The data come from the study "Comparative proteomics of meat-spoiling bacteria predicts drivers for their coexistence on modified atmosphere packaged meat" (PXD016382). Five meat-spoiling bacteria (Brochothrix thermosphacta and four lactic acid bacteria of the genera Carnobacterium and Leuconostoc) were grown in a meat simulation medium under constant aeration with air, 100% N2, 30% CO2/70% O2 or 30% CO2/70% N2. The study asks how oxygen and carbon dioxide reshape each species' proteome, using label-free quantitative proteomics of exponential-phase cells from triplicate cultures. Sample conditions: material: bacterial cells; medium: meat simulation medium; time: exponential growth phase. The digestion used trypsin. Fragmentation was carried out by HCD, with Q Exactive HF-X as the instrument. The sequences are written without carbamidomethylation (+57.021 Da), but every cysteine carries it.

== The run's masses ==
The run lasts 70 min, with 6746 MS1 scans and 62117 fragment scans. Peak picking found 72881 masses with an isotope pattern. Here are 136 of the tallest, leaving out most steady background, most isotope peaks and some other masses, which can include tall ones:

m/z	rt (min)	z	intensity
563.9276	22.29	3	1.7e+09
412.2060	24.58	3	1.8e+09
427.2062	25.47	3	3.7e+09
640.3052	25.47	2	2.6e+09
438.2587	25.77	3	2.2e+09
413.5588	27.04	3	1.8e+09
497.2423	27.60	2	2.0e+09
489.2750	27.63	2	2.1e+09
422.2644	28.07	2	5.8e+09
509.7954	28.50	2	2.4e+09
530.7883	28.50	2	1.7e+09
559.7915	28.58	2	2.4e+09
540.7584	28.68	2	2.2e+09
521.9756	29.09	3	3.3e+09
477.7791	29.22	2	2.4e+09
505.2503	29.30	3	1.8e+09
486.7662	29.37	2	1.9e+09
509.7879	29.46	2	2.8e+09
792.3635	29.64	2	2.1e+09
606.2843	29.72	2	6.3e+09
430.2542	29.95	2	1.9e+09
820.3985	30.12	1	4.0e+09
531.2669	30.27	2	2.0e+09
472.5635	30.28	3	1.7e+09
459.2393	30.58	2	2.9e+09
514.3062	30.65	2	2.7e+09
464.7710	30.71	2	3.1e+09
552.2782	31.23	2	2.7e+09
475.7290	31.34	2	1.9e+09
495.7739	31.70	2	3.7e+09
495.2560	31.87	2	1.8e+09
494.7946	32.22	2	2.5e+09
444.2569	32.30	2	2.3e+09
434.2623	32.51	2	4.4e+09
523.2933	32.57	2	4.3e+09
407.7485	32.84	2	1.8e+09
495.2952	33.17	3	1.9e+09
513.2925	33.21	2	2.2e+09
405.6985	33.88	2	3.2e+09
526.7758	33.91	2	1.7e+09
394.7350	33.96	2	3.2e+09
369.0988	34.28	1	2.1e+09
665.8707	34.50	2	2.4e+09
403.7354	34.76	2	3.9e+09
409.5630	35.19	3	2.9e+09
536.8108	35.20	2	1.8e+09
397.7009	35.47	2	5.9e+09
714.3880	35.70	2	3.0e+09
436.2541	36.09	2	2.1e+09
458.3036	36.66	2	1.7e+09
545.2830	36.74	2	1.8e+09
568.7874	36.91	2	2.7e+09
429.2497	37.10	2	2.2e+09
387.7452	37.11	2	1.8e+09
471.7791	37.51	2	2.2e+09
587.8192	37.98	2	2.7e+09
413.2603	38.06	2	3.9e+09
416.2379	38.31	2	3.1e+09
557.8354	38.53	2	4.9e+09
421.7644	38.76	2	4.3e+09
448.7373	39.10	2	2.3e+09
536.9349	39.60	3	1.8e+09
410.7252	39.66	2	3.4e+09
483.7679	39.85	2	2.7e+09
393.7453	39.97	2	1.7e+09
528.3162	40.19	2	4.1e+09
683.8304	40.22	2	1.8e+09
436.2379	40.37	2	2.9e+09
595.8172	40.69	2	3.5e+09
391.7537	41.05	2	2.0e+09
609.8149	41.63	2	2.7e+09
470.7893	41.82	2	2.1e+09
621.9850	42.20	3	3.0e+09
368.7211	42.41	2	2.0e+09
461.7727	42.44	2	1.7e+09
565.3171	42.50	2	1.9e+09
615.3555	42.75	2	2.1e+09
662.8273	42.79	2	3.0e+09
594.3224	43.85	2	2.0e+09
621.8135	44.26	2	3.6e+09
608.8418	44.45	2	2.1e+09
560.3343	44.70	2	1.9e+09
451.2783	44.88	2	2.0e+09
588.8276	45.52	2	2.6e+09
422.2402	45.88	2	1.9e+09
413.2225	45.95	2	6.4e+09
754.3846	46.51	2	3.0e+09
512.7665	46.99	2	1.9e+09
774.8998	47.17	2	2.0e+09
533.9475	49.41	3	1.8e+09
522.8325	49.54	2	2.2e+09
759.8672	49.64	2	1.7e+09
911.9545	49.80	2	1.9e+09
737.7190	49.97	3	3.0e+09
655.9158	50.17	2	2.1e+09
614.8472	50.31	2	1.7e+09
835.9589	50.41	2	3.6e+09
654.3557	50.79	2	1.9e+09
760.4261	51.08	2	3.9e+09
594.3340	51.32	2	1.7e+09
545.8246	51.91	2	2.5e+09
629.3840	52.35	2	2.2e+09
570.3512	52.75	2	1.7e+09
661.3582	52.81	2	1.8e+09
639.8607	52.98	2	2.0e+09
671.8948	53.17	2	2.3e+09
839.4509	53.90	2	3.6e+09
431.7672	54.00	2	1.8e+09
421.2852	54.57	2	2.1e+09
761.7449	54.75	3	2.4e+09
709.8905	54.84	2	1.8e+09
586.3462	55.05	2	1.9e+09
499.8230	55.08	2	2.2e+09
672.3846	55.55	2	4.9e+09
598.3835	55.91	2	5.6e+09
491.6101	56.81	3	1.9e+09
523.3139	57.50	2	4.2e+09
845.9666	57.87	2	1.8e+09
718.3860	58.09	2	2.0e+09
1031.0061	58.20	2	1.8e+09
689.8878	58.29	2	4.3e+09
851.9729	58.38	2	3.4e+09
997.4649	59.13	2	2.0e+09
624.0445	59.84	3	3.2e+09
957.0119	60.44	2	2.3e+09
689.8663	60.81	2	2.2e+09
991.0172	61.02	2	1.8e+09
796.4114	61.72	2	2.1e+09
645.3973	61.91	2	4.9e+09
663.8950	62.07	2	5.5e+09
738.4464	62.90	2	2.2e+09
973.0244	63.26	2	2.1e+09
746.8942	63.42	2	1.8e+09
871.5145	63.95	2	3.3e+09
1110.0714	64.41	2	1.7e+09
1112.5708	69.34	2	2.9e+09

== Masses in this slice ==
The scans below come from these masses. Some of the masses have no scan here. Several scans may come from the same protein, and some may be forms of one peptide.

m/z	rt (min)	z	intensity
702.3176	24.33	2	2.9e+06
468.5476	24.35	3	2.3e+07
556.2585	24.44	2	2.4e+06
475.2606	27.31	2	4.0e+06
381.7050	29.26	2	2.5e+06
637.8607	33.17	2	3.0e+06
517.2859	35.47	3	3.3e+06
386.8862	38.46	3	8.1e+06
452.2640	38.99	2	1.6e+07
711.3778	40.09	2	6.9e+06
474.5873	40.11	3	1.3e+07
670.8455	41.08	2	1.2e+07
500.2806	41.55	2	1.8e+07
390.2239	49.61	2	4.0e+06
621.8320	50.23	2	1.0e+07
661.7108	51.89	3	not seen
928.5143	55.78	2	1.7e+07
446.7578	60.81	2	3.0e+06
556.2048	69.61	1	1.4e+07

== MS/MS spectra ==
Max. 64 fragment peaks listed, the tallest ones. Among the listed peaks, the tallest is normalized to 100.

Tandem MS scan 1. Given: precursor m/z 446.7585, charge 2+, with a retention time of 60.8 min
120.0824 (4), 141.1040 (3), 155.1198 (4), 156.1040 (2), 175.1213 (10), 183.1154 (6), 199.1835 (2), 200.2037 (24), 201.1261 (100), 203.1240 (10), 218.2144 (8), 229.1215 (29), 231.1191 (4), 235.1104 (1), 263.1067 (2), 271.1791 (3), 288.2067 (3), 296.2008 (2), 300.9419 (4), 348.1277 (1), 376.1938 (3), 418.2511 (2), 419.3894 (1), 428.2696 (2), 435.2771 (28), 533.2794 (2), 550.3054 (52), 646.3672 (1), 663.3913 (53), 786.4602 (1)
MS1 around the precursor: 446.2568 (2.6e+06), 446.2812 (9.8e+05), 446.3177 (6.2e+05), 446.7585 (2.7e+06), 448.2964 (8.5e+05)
Peptide: no confident match

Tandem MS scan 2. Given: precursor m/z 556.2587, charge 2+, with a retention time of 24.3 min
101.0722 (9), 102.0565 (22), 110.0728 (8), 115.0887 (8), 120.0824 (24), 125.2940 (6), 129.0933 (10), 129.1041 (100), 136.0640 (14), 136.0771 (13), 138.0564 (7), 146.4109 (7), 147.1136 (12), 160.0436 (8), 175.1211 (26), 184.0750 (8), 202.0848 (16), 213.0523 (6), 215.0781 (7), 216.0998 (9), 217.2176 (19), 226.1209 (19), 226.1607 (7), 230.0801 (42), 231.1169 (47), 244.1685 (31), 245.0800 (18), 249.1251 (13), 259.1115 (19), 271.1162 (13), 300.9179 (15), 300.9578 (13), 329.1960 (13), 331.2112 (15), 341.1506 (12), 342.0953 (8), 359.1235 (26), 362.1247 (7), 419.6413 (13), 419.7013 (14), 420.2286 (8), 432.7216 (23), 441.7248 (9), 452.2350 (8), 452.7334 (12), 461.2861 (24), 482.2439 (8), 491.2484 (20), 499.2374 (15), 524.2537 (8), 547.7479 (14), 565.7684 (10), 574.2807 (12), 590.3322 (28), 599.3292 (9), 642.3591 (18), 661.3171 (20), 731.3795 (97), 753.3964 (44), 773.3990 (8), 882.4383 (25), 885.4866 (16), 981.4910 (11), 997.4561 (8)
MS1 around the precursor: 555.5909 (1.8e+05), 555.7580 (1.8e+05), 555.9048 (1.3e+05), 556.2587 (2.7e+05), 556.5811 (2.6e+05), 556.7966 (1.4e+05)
Peptide: NDEYESAKR
Match probability: 0.99
Source protein: Signal peptidase (CKN69_07365, A0A2R8A3B8)
What each peak is:
102.0565  Imm-E
136.0771  Imm-Y
175.1211  y1
202.0848  a2
213.0523  b2-NH3
230.0801  b2
342.0953  b3-NH3
359.1235  b3
432.7216  y7-H2O^2
441.7248  y7^2
461.2861  y4
499.2374  y8^2
547.7479  p-NH3^2
590.3322  y5
753.3964  y6
882.4383  y7
997.4561  y8

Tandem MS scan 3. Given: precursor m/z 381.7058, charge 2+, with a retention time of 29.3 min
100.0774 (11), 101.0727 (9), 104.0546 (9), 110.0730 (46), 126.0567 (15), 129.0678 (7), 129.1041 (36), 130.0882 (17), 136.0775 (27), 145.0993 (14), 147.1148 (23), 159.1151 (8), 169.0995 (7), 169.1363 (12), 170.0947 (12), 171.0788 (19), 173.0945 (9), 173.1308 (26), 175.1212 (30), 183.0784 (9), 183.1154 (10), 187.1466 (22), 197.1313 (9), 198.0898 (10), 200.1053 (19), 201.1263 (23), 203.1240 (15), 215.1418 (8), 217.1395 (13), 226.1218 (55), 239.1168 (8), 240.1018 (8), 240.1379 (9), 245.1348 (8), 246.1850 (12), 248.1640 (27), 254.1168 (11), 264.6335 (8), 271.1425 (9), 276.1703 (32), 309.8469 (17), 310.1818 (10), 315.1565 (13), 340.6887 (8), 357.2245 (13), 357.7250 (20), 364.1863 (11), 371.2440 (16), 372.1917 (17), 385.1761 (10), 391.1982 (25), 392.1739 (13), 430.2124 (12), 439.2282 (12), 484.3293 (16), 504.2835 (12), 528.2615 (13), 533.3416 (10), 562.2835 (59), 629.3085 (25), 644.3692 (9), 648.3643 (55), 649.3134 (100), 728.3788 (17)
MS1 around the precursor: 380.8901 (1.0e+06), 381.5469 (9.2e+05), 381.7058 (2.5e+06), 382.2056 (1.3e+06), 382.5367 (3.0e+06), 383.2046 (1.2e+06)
Peptide: ISGLCGR
Match probability: 0.90
Source protein: Signal peptidase (CKN69_07365, A0A2R8A3B8)
What each peak is:
173.1308  a2
175.1212  y1
183.1154  b2-H2O
201.1263  b2
240.1379  b3-H2O
392.1739  y3
562.2835  y5
649.3134  y6
Likely interfering peptide: ATIMVTHDTR (3+), giving b2 173.0945, y2 276.1703, y3 391.1982, y4 528.2615, y5 629.3085, y6 728.3788

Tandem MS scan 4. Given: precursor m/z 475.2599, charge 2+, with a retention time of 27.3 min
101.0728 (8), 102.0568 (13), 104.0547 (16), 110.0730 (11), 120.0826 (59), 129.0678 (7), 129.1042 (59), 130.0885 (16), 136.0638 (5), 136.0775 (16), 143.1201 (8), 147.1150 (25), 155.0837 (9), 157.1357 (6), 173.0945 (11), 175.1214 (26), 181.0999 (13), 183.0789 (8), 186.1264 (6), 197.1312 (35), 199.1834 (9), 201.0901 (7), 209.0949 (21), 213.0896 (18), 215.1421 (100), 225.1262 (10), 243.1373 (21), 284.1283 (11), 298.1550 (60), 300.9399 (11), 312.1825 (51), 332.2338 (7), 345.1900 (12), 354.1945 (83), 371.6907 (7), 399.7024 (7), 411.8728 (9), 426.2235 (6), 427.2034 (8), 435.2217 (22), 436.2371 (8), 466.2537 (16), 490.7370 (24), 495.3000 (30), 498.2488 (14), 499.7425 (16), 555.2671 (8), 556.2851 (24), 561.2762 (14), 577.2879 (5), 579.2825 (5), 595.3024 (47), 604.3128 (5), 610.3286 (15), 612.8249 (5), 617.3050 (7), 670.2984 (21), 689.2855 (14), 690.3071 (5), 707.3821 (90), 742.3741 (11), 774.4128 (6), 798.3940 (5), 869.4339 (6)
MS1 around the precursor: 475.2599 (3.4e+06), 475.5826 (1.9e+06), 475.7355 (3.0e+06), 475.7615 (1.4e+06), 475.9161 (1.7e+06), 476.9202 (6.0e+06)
Peptide: ELPDYGKK
Match probability: 0.99
Source protein: Signal peptidase (CKN69_07365, A0A2R8A3B8)
What each peak is:
102.0568  a1
129.1042  y1-H2O
130.0885  y1-NH3
136.0775  Imm-Y
147.1150  y1
215.1421  a2
225.1262  b2-H2O
243.1373  b2
332.2338  y3
345.1900  y6-H2O^2
354.1945  y6^2
466.2537  p-H2O^2
495.3000  y4
561.2762  PDYGK internal
610.3286  y5
707.3821  y6
Likely interfering peptide: EALLEAKDENHR (3+), giving y1 175.1214, b2 201.0901, y2 312.1825, y3 426.2235, y4 555.2671, y5 670.2984, y6 798.3940, y7 869.4339

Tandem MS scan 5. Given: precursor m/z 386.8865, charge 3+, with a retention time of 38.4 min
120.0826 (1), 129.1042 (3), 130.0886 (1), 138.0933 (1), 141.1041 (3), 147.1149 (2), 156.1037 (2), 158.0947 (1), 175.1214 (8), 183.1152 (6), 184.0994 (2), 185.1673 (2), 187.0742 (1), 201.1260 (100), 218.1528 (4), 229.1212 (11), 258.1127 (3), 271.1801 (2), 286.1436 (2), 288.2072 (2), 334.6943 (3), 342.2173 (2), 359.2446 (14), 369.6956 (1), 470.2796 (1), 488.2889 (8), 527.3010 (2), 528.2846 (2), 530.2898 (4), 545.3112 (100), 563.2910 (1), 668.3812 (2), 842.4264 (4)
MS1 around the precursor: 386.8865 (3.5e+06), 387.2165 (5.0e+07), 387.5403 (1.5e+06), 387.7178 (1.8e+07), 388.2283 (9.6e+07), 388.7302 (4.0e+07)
Peptide: not identified

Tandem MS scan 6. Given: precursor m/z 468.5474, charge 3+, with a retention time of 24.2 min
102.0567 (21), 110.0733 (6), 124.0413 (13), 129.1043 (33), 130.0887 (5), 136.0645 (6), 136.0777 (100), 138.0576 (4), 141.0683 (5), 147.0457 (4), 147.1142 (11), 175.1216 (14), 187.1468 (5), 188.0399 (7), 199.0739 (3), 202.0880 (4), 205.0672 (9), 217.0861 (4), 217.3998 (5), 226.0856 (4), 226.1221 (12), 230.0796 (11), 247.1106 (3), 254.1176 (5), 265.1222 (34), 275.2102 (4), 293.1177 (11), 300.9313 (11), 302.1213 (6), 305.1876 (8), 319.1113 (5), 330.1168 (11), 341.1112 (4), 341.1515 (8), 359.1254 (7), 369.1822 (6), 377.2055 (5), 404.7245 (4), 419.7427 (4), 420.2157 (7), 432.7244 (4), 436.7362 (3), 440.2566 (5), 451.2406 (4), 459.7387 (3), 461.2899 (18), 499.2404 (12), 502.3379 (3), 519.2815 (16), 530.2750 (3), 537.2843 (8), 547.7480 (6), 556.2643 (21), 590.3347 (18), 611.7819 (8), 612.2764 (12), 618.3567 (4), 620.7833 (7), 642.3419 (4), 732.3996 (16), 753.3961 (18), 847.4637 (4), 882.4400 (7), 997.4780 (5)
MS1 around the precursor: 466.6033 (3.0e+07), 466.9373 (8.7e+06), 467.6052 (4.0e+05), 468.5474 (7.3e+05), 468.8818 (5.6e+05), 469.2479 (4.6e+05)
Compared with scan 2, this peptide measures about 292.12 Da heavier. The peaks in common include scan 2's y1, y4, y5, y6, y7, y8 and y8^2.
Peptide: YENDEYESAKR
Match probability: 0.99
Source protein: Signal peptidase (CKN69_07365, A0A2R8A3B8)
What each peak is:
102.0567  Imm-E
136.0777  Imm-Y
175.1216  y1
199.0739  ES-H2O internal
217.0861  ES internal
230.0796  ND internal
265.1222  a2
293.1177  b2
359.1254  END internal
377.2055  y6^2
432.7244  y7-H2O^2
461.2899  y4
499.2404  y8^2
547.7480  y9-NH3^2
556.2643  y9^2
590.3347  y5
611.7819  y10-H2O^2
612.2764  y10-NH3^2
620.7833  y10^2
753.3961  y6
882.4400  y7
997.4780  y8
Likely interfering peptide: GM[+15.9949]NVVDTGK (2+), giving y1 147.1142, b2 205.0672, y3 305.1876, b3 319.1113, y4 420.2157, y5 519.2815, y6 618.3567, y7 732.3996

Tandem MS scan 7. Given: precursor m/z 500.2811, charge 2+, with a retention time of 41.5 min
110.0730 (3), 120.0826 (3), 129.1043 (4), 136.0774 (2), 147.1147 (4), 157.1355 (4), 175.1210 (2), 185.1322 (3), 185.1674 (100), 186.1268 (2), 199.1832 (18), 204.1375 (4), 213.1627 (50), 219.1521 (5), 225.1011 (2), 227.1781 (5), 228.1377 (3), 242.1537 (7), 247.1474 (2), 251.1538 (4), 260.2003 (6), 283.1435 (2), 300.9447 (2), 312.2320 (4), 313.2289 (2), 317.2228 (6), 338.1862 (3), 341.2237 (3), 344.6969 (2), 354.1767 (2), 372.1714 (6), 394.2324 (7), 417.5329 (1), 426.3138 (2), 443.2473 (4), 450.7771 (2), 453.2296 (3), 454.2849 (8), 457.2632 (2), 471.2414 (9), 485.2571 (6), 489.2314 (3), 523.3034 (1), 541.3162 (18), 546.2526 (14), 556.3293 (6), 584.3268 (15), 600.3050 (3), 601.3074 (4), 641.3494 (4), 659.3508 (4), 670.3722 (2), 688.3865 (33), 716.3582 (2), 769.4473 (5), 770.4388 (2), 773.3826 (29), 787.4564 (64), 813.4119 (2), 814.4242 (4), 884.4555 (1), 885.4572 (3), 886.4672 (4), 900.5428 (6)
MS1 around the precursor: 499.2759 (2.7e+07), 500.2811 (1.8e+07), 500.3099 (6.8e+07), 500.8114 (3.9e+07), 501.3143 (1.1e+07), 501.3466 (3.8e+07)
Peptide: LLGGIGPCGR
Match probability: 0.90
Source protein: Signal peptidase (CKN69_07365, A0A2R8A3B8)
What each peak is:
175.1210  y1
199.1832  a2
227.1781  b2
313.2289  a4
341.2237  b4
489.2314  y4
546.2526  y5
716.3582  y7
773.3826  y8
886.4672  y9

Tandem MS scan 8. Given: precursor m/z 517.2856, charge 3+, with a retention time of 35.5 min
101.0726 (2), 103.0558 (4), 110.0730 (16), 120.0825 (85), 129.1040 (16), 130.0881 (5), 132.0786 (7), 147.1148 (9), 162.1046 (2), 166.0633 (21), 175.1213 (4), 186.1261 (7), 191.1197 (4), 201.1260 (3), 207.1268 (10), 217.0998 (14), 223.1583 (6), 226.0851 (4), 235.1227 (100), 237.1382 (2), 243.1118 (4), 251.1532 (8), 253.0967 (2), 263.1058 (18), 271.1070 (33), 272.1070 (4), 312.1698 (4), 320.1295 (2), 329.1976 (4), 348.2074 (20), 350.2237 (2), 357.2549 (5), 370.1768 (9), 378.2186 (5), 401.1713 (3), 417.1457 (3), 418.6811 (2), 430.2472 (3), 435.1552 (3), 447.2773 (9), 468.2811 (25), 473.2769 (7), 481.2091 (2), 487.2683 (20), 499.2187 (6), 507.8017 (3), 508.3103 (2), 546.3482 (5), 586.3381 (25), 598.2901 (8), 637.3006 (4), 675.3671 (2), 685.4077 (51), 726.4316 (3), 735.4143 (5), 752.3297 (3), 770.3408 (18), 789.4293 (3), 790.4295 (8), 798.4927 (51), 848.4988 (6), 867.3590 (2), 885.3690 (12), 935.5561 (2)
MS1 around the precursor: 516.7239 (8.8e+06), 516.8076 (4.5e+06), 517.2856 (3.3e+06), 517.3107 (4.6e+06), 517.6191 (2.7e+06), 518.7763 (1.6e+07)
Peptide: KEVHEDDLVQPLK
Match probability: 0.60
Close rivals: none of these (0.40)
Source protein: Signal peptidase (CKN69_07365, A0A2R8A3B8), if the peptide is right
What each peak is:
110.0730  Imm-H
130.0881  y1-NH3
147.1148  y1
357.2549  y3
418.6811  b7-NH3^2
468.2811  y4-NH3
637.3006  b11-NH3^2

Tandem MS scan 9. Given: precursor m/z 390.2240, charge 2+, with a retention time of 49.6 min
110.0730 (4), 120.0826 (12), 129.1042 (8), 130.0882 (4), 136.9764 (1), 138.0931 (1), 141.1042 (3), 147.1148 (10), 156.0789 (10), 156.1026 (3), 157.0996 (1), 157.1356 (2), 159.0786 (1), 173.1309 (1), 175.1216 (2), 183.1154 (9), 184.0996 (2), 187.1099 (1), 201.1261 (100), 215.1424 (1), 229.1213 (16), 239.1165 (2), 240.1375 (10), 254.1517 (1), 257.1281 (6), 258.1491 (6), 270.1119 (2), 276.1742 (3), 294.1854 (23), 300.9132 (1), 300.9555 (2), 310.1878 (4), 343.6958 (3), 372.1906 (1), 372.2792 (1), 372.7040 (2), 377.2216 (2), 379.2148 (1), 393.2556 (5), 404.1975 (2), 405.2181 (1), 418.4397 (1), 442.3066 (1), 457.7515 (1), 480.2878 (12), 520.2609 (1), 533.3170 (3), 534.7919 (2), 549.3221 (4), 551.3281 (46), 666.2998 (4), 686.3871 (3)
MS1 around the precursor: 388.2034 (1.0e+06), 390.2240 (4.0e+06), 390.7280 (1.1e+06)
Peptide: DLASVFK
Match probability: 0.99
Source protein: Signal peptidase (CKN69_07365, A0A2R8A3B8)
What each peak is:
120.0826  Imm-F
129.1042  y1-H2O
130.0882  y1-NH3
147.1148  y1
159.0786  AS internal
187.1099  SV internal
201.1261  a2
229.1213  b2
240.1375  ASV-H2O internal
258.1491  ASV internal
276.1742  y2-H2O
294.1854  y2
393.2556  y3
405.2181  ASVF internal
480.2878  y4
533.3170  y5-H2O
551.3281  y5

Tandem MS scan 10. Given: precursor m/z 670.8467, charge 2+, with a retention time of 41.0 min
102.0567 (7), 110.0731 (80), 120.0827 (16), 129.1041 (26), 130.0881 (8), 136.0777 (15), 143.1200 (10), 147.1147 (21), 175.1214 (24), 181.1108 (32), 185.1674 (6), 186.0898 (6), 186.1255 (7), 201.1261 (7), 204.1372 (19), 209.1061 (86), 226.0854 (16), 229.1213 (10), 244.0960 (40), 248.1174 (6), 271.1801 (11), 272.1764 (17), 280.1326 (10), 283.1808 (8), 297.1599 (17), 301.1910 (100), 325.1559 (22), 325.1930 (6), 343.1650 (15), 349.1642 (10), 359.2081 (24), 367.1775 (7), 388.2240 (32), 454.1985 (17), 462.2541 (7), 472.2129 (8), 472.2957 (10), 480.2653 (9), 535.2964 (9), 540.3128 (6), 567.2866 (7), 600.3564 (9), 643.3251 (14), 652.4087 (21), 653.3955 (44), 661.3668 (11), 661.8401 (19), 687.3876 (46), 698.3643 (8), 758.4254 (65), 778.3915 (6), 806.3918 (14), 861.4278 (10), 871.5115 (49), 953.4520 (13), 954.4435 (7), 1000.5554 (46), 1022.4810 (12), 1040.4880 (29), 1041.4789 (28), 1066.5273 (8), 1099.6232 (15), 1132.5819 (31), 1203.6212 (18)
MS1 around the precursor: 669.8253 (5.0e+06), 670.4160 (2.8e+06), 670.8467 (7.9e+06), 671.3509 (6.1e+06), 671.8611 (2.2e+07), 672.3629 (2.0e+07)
Peptide: HAGTIYYFSPGK
Match probability: 0.99
Source protein: Signal peptidase (CKN69_07365, A0A2R8A3B8)
What each peak is:
110.0731  Imm-H
120.0827  Imm-F
129.1041  y1-H2O
130.0881  y1-NH3
136.0777  Imm-Y
147.1147  y1
181.1108  a2
186.1255  y2-H2O
204.1372  y2
209.1061  b2
248.1174  b3-H2O
283.1808  y3-H2O
301.1910  y3
349.1642  b4-H2O
367.1775  b4
388.2240  y4
462.2541  b5-H2O
480.2653  b5
535.2964  y5
643.3251  b6
661.8401  p-H2O^2
698.3643  y6
806.3918  b7
861.4278  y7
1022.4810  b9-H2O
1040.4880  b9
1132.5819  y10
1203.6212  y11

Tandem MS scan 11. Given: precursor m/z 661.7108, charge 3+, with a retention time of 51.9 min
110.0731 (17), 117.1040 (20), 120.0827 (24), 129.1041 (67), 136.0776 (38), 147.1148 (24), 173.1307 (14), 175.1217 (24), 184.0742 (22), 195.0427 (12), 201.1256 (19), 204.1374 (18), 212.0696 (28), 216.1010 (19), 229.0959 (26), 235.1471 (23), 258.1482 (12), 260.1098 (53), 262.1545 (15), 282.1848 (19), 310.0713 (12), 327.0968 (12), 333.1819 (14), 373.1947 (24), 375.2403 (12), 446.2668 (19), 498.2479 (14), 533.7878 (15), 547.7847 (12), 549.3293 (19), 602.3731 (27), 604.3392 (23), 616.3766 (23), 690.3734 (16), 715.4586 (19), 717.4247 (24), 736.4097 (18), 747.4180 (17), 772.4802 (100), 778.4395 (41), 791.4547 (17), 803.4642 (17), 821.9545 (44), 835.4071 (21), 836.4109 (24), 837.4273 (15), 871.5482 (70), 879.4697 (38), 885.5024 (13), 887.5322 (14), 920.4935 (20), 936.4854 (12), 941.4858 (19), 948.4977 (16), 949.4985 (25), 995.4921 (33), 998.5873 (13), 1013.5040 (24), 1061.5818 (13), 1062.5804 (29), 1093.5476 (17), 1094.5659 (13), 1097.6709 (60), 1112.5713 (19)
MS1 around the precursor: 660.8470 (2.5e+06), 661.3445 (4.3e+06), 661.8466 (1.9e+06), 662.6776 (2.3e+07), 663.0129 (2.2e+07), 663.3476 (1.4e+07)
Peptide: KVQTPDGEGTVVGLNLLSR
Match probability: 0.90
Source protein: Signal peptidase (CKN69_07365, A0A2R8A3B8)
What each peak is:
175.1217  y1
258.1482  GTV internal
262.1545  y2
375.2403  y3
498.2479  b10-H2O^2
547.7847  b11-H2O^2
602.3731  y5
715.4586  y6
772.4802  y7
837.4273  b8-H2O
871.5482  y8
995.4921  b10-H2O
1013.5040  b10
1094.5659  b11-H2O
1112.5713  b11

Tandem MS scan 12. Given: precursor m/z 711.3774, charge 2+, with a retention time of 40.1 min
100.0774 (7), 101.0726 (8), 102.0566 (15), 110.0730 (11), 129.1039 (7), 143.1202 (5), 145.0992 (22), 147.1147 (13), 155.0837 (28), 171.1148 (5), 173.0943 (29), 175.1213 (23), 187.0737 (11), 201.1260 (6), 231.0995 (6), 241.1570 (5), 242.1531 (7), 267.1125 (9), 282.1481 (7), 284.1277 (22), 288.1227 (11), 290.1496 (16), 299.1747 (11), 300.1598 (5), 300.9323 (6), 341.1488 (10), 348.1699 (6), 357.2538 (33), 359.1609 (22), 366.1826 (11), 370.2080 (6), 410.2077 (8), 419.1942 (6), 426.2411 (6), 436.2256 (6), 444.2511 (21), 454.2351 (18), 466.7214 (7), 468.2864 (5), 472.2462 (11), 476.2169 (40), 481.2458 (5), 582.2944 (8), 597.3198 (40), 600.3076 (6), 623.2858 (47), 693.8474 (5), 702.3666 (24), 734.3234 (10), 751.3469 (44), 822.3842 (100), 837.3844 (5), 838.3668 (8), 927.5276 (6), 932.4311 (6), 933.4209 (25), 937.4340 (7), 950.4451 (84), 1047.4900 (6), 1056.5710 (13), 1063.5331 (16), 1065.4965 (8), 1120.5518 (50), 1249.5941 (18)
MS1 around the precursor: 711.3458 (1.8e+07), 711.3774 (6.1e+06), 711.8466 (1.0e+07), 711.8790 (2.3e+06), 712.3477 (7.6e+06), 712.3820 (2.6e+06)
Peptide: EVHEDDLVQPLK
Match probability: 0.99
Source protein: Signal peptidase (CKN69_07365, A0A2R8A3B8)
What each peak is:
101.0726  Imm-Q
102.0566  a1
110.0730  Imm-H
129.1039  y1-H2O
147.1147  y1
201.1260  a2
348.1699  b3-H2O
357.2538  y3
366.1826  b3
468.2864  y4-NH3
597.3198  y10^2
702.3666  p-H2O^2
838.3668  b7
927.5276  y8
937.4340  b8
1047.4900  b9-H2O
1056.5710  y9
1065.4965  b9
Likely interfering peptide: ATEGLQAQFGEDR (2+), giving b2 173.0943, y1 175.1213, y2 290.1496, b4 359.1609, y3 419.1942, b5 472.2462, y4 476.2169, b6 600.3076, y5 623.2858, y6 751.3469, y7 822.3842, y8 950.4451, y9 1063.5331, y10 1120.5518, y11 1249.5941

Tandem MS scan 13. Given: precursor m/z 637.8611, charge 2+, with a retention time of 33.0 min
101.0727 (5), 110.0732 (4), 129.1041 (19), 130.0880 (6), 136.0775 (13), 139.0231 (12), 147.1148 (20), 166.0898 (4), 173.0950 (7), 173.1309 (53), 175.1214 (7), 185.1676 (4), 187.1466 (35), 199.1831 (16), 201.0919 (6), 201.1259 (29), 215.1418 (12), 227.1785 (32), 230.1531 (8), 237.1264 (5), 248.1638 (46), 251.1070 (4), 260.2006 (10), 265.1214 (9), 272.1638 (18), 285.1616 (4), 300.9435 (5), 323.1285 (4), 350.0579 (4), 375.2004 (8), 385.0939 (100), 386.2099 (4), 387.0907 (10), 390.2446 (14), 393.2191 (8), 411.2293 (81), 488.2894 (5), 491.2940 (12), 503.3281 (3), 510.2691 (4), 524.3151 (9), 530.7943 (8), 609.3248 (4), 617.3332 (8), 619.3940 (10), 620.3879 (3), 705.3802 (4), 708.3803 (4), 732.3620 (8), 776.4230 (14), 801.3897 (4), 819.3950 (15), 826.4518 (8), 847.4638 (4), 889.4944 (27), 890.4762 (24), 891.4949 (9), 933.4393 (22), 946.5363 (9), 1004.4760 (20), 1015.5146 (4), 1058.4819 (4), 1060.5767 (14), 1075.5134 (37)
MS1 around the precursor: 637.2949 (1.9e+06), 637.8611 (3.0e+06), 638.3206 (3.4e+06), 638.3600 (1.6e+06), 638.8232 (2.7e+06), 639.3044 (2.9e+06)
Peptide: TINGIASDKDLK
Match probability: 0.99
Source protein: Signal peptidase (CKN69_07365, A0A2R8A3B8)
What each peak is:
129.1041  y1-H2O
130.0880  y1-NH3
147.1148  y1
187.1466  a2
215.1418  b2
260.2006  y2
386.2099  b4
503.3281  y4
530.7943  y10^2
705.3802  y6
776.4230  y7
889.4944  y8
946.5363  y9
1015.5146  b10
1060.5767  y10

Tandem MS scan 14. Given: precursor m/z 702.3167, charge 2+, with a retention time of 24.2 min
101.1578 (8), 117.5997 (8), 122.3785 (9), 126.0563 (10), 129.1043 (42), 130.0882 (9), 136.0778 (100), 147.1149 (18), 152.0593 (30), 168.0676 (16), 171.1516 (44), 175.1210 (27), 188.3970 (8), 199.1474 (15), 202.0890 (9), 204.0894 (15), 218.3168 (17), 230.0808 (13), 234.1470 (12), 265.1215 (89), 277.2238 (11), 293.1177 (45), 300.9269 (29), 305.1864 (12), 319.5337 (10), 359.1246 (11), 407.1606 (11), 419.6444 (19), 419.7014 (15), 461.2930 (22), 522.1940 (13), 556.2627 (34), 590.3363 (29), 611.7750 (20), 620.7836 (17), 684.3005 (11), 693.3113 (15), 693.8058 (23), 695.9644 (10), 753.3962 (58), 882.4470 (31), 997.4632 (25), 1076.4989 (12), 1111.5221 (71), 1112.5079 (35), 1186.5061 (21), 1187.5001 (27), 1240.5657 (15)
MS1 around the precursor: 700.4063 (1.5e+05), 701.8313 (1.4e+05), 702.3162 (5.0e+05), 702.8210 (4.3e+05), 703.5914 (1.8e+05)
Same neutral mass as scan 6, in a different charge state and at about the same time. Recurring here: that scan's y1, y4, y5, y6, y7, y8, y9^2 and y10^2.
Peptide: YENDEYESAKR
Match probability: 0.99
Source protein: Signal peptidase (CKN69_07365, A0A2R8A3B8)
What each peak is:
136.0778  Imm-Y
175.1210  y1
230.0808  ND internal
265.1215  a2
293.1177  b2
359.1246  END internal
407.1606  b3
461.2930  y4
522.1940  b4
556.2627  y9^2
590.3363  y5
611.7750  y10-H2O^2
620.7836  y10^2
693.3113  p-H2O^2
693.8058  p-NH3^2
753.3962  y6
882.4470  y7
997.4632  y8
1111.5221  y9
1240.5657  y10

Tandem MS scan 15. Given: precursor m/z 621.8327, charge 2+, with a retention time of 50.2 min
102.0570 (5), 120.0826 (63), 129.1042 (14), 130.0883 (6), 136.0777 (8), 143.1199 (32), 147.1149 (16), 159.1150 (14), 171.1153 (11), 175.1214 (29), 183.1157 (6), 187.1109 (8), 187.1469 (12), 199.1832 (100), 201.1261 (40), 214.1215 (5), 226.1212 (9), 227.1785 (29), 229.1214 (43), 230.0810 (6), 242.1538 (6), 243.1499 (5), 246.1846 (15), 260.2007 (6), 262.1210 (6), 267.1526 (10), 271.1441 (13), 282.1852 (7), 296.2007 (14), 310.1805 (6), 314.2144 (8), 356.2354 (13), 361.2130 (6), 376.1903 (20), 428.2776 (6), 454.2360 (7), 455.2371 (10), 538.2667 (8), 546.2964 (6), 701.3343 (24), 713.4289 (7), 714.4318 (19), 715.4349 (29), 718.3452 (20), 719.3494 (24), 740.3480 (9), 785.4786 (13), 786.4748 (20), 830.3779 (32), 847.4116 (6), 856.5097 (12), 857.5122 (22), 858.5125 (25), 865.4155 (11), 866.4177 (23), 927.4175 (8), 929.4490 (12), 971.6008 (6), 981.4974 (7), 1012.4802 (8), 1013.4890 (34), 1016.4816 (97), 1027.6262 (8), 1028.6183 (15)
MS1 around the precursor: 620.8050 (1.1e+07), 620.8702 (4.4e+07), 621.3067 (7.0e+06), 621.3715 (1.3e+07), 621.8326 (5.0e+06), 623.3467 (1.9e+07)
Peptide: LISVEYTFDR
Match probability: 0.99
Source protein: Signal peptidase (CKN69_07365, A0A2R8A3B8)
What each peak is:
102.0570  Imm-E
120.0826  Imm-F
136.0777  Imm-Y
175.1214  y1
199.1832  a2
227.1785  b2
296.2007  b3-H2O
314.2144  b3
538.2667  y4
701.3343  y5
830.3779  y6
929.4490  y7
1016.4816  y8

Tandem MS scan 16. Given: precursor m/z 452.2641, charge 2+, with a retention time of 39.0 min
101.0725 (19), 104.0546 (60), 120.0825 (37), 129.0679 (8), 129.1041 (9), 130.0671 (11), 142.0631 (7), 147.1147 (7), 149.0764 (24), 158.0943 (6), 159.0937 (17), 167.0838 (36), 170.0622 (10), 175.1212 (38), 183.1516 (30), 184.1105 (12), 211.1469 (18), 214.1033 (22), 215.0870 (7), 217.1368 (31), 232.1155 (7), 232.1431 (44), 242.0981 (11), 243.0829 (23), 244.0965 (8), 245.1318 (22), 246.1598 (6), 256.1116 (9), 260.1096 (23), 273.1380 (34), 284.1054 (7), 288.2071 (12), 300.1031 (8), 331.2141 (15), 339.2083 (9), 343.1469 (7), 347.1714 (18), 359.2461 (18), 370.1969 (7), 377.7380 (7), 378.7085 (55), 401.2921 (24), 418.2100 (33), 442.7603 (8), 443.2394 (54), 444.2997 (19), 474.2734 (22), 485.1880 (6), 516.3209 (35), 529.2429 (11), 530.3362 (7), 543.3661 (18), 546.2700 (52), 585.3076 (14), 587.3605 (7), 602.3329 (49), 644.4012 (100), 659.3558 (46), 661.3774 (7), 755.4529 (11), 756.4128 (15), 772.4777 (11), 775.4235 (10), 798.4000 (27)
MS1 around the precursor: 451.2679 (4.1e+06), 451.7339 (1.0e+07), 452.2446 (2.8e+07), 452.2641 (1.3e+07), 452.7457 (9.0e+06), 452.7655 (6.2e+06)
Peptide: MQTVIGVR
Match probability: 0.99
Source protein: Signal peptidase (CKN69_07365, A0A2R8A3B8)
What each peak is:
101.0725  Imm-Q
104.0546  Imm-M
158.0943  y1-NH3
175.1212  y1
232.1155  a2
242.0981  b2-H2O
243.0829  b2-NH3
260.1096  b2
331.2141  y3
343.1469  b3-H2O
377.7380  y7-H2O^2
444.2997  y4
543.3661  y5
755.4529  y7-NH3
772.4777  y7
Likely interfering peptide: QMGADIIR (2+), giving y2 288.2071, y3 401.2921, y4 516.3209, y5 587.3605, y7 775.4235

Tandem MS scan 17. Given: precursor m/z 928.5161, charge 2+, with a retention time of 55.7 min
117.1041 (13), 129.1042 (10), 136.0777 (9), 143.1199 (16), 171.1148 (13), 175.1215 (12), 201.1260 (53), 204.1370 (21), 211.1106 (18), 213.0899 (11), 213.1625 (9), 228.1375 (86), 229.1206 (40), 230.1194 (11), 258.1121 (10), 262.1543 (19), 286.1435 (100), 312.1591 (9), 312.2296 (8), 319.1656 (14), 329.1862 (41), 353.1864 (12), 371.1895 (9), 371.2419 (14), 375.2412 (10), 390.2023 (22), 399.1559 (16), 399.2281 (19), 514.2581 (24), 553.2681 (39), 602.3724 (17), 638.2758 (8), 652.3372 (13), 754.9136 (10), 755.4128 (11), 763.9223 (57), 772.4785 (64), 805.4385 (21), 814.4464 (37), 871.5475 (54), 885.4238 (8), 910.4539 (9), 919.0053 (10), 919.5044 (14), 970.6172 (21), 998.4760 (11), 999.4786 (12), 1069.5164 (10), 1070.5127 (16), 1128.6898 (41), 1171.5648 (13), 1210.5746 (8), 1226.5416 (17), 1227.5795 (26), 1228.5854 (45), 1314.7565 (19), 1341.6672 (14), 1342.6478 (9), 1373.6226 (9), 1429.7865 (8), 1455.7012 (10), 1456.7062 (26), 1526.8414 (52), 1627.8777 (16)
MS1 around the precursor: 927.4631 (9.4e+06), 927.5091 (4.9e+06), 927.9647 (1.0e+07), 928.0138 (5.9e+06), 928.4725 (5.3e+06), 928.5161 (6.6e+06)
Peptide: VQTPDGEGTVVGLNLLSR at M+1
Match probability: 0.99
Source protein: Signal peptidase (CKN69_07365, A0A2R8A3B8)
What each peak is:
143.1199  GL-CO internal
171.1148  GL internal
175.1215  y1
201.1260  TV internal
211.1106  b2-NH3
213.0899  PD internal
228.1375  b2
262.1543  y2
312.1591  b3-NH3
329.1862  b3
375.2412  y3
399.1559  PDGE internal
602.3724  y5
754.9136  y15-H2O^2
755.4128  y15-NH3^2
763.9223  y15^2
772.4785  y7
805.4385  y16-H2O^2
814.4464  y16^2
871.5475  y8
919.0053  p-H2O^2
919.5044  p-NH3^2
970.6172  y9
1128.6898  y11
1314.7565  y13
1429.7865  y14
1526.8414  y15
1627.8777  y16

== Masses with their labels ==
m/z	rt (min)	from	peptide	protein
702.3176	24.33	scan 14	YENDEYESAKR	Signal peptidase (A0A2R8A3B8)
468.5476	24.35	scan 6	YENDEYESAKR	Signal peptidase (A0A2R8A3B8)
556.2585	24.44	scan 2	NDEYESAKR	Signal peptidase (A0A2R8A3B8)
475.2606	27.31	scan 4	ELPDYGKK	Signal peptidase (A0A2R8A3B8)
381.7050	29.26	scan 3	ISGLCGR	Signal peptidase (A0A2R8A3B8)
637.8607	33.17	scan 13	TINGIASDKDLK	Signal peptidase (A0A2R8A3B8)
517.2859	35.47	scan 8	KEVHEDDLVQPLK (uncertain)	Signal peptidase (A0A2R8A3B8), if the peptide is right
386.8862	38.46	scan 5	unknown	-
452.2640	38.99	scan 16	MQTVIGVR	Signal peptidase (A0A2R8A3B8)
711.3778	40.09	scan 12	EVHEDDLVQPLK	Signal peptidase (A0A2R8A3B8)
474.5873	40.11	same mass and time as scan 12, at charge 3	EVHEDDLVQPLK	Signal peptidase (A0A2R8A3B8)
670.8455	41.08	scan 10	HAGTIYYFSPGK	Signal peptidase (A0A2R8A3B8)
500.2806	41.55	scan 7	LLGGIGPCGR	Signal peptidase (A0A2R8A3B8)
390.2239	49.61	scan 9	DLASVFK	Signal peptidase (A0A2R8A3B8)
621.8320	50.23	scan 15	LISVEYTFDR	Signal peptidase (A0A2R8A3B8)
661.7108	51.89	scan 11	KVQTPDGEGTVVGLNLLSR	Signal peptidase (A0A2R8A3B8)
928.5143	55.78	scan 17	VQTPDGEGTVVGLNLLSR at M+1	Signal peptidase (A0A2R8A3B8)
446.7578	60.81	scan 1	unknown	-
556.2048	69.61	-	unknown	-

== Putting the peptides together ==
- Scans 2, 3, 4, 6, 7, 9, 10, 11, 12, 13, 14, 15, 16 and 17: 13 peptides of Signal peptidase (CKN69_07365, A0A2R8A3B8). These scans cover residues 1-8, 11-22, 50-73, 102-111, 132-138, 154-163, 194-200 and 207-243 of its 270 residues. Scan 8 may belong here too.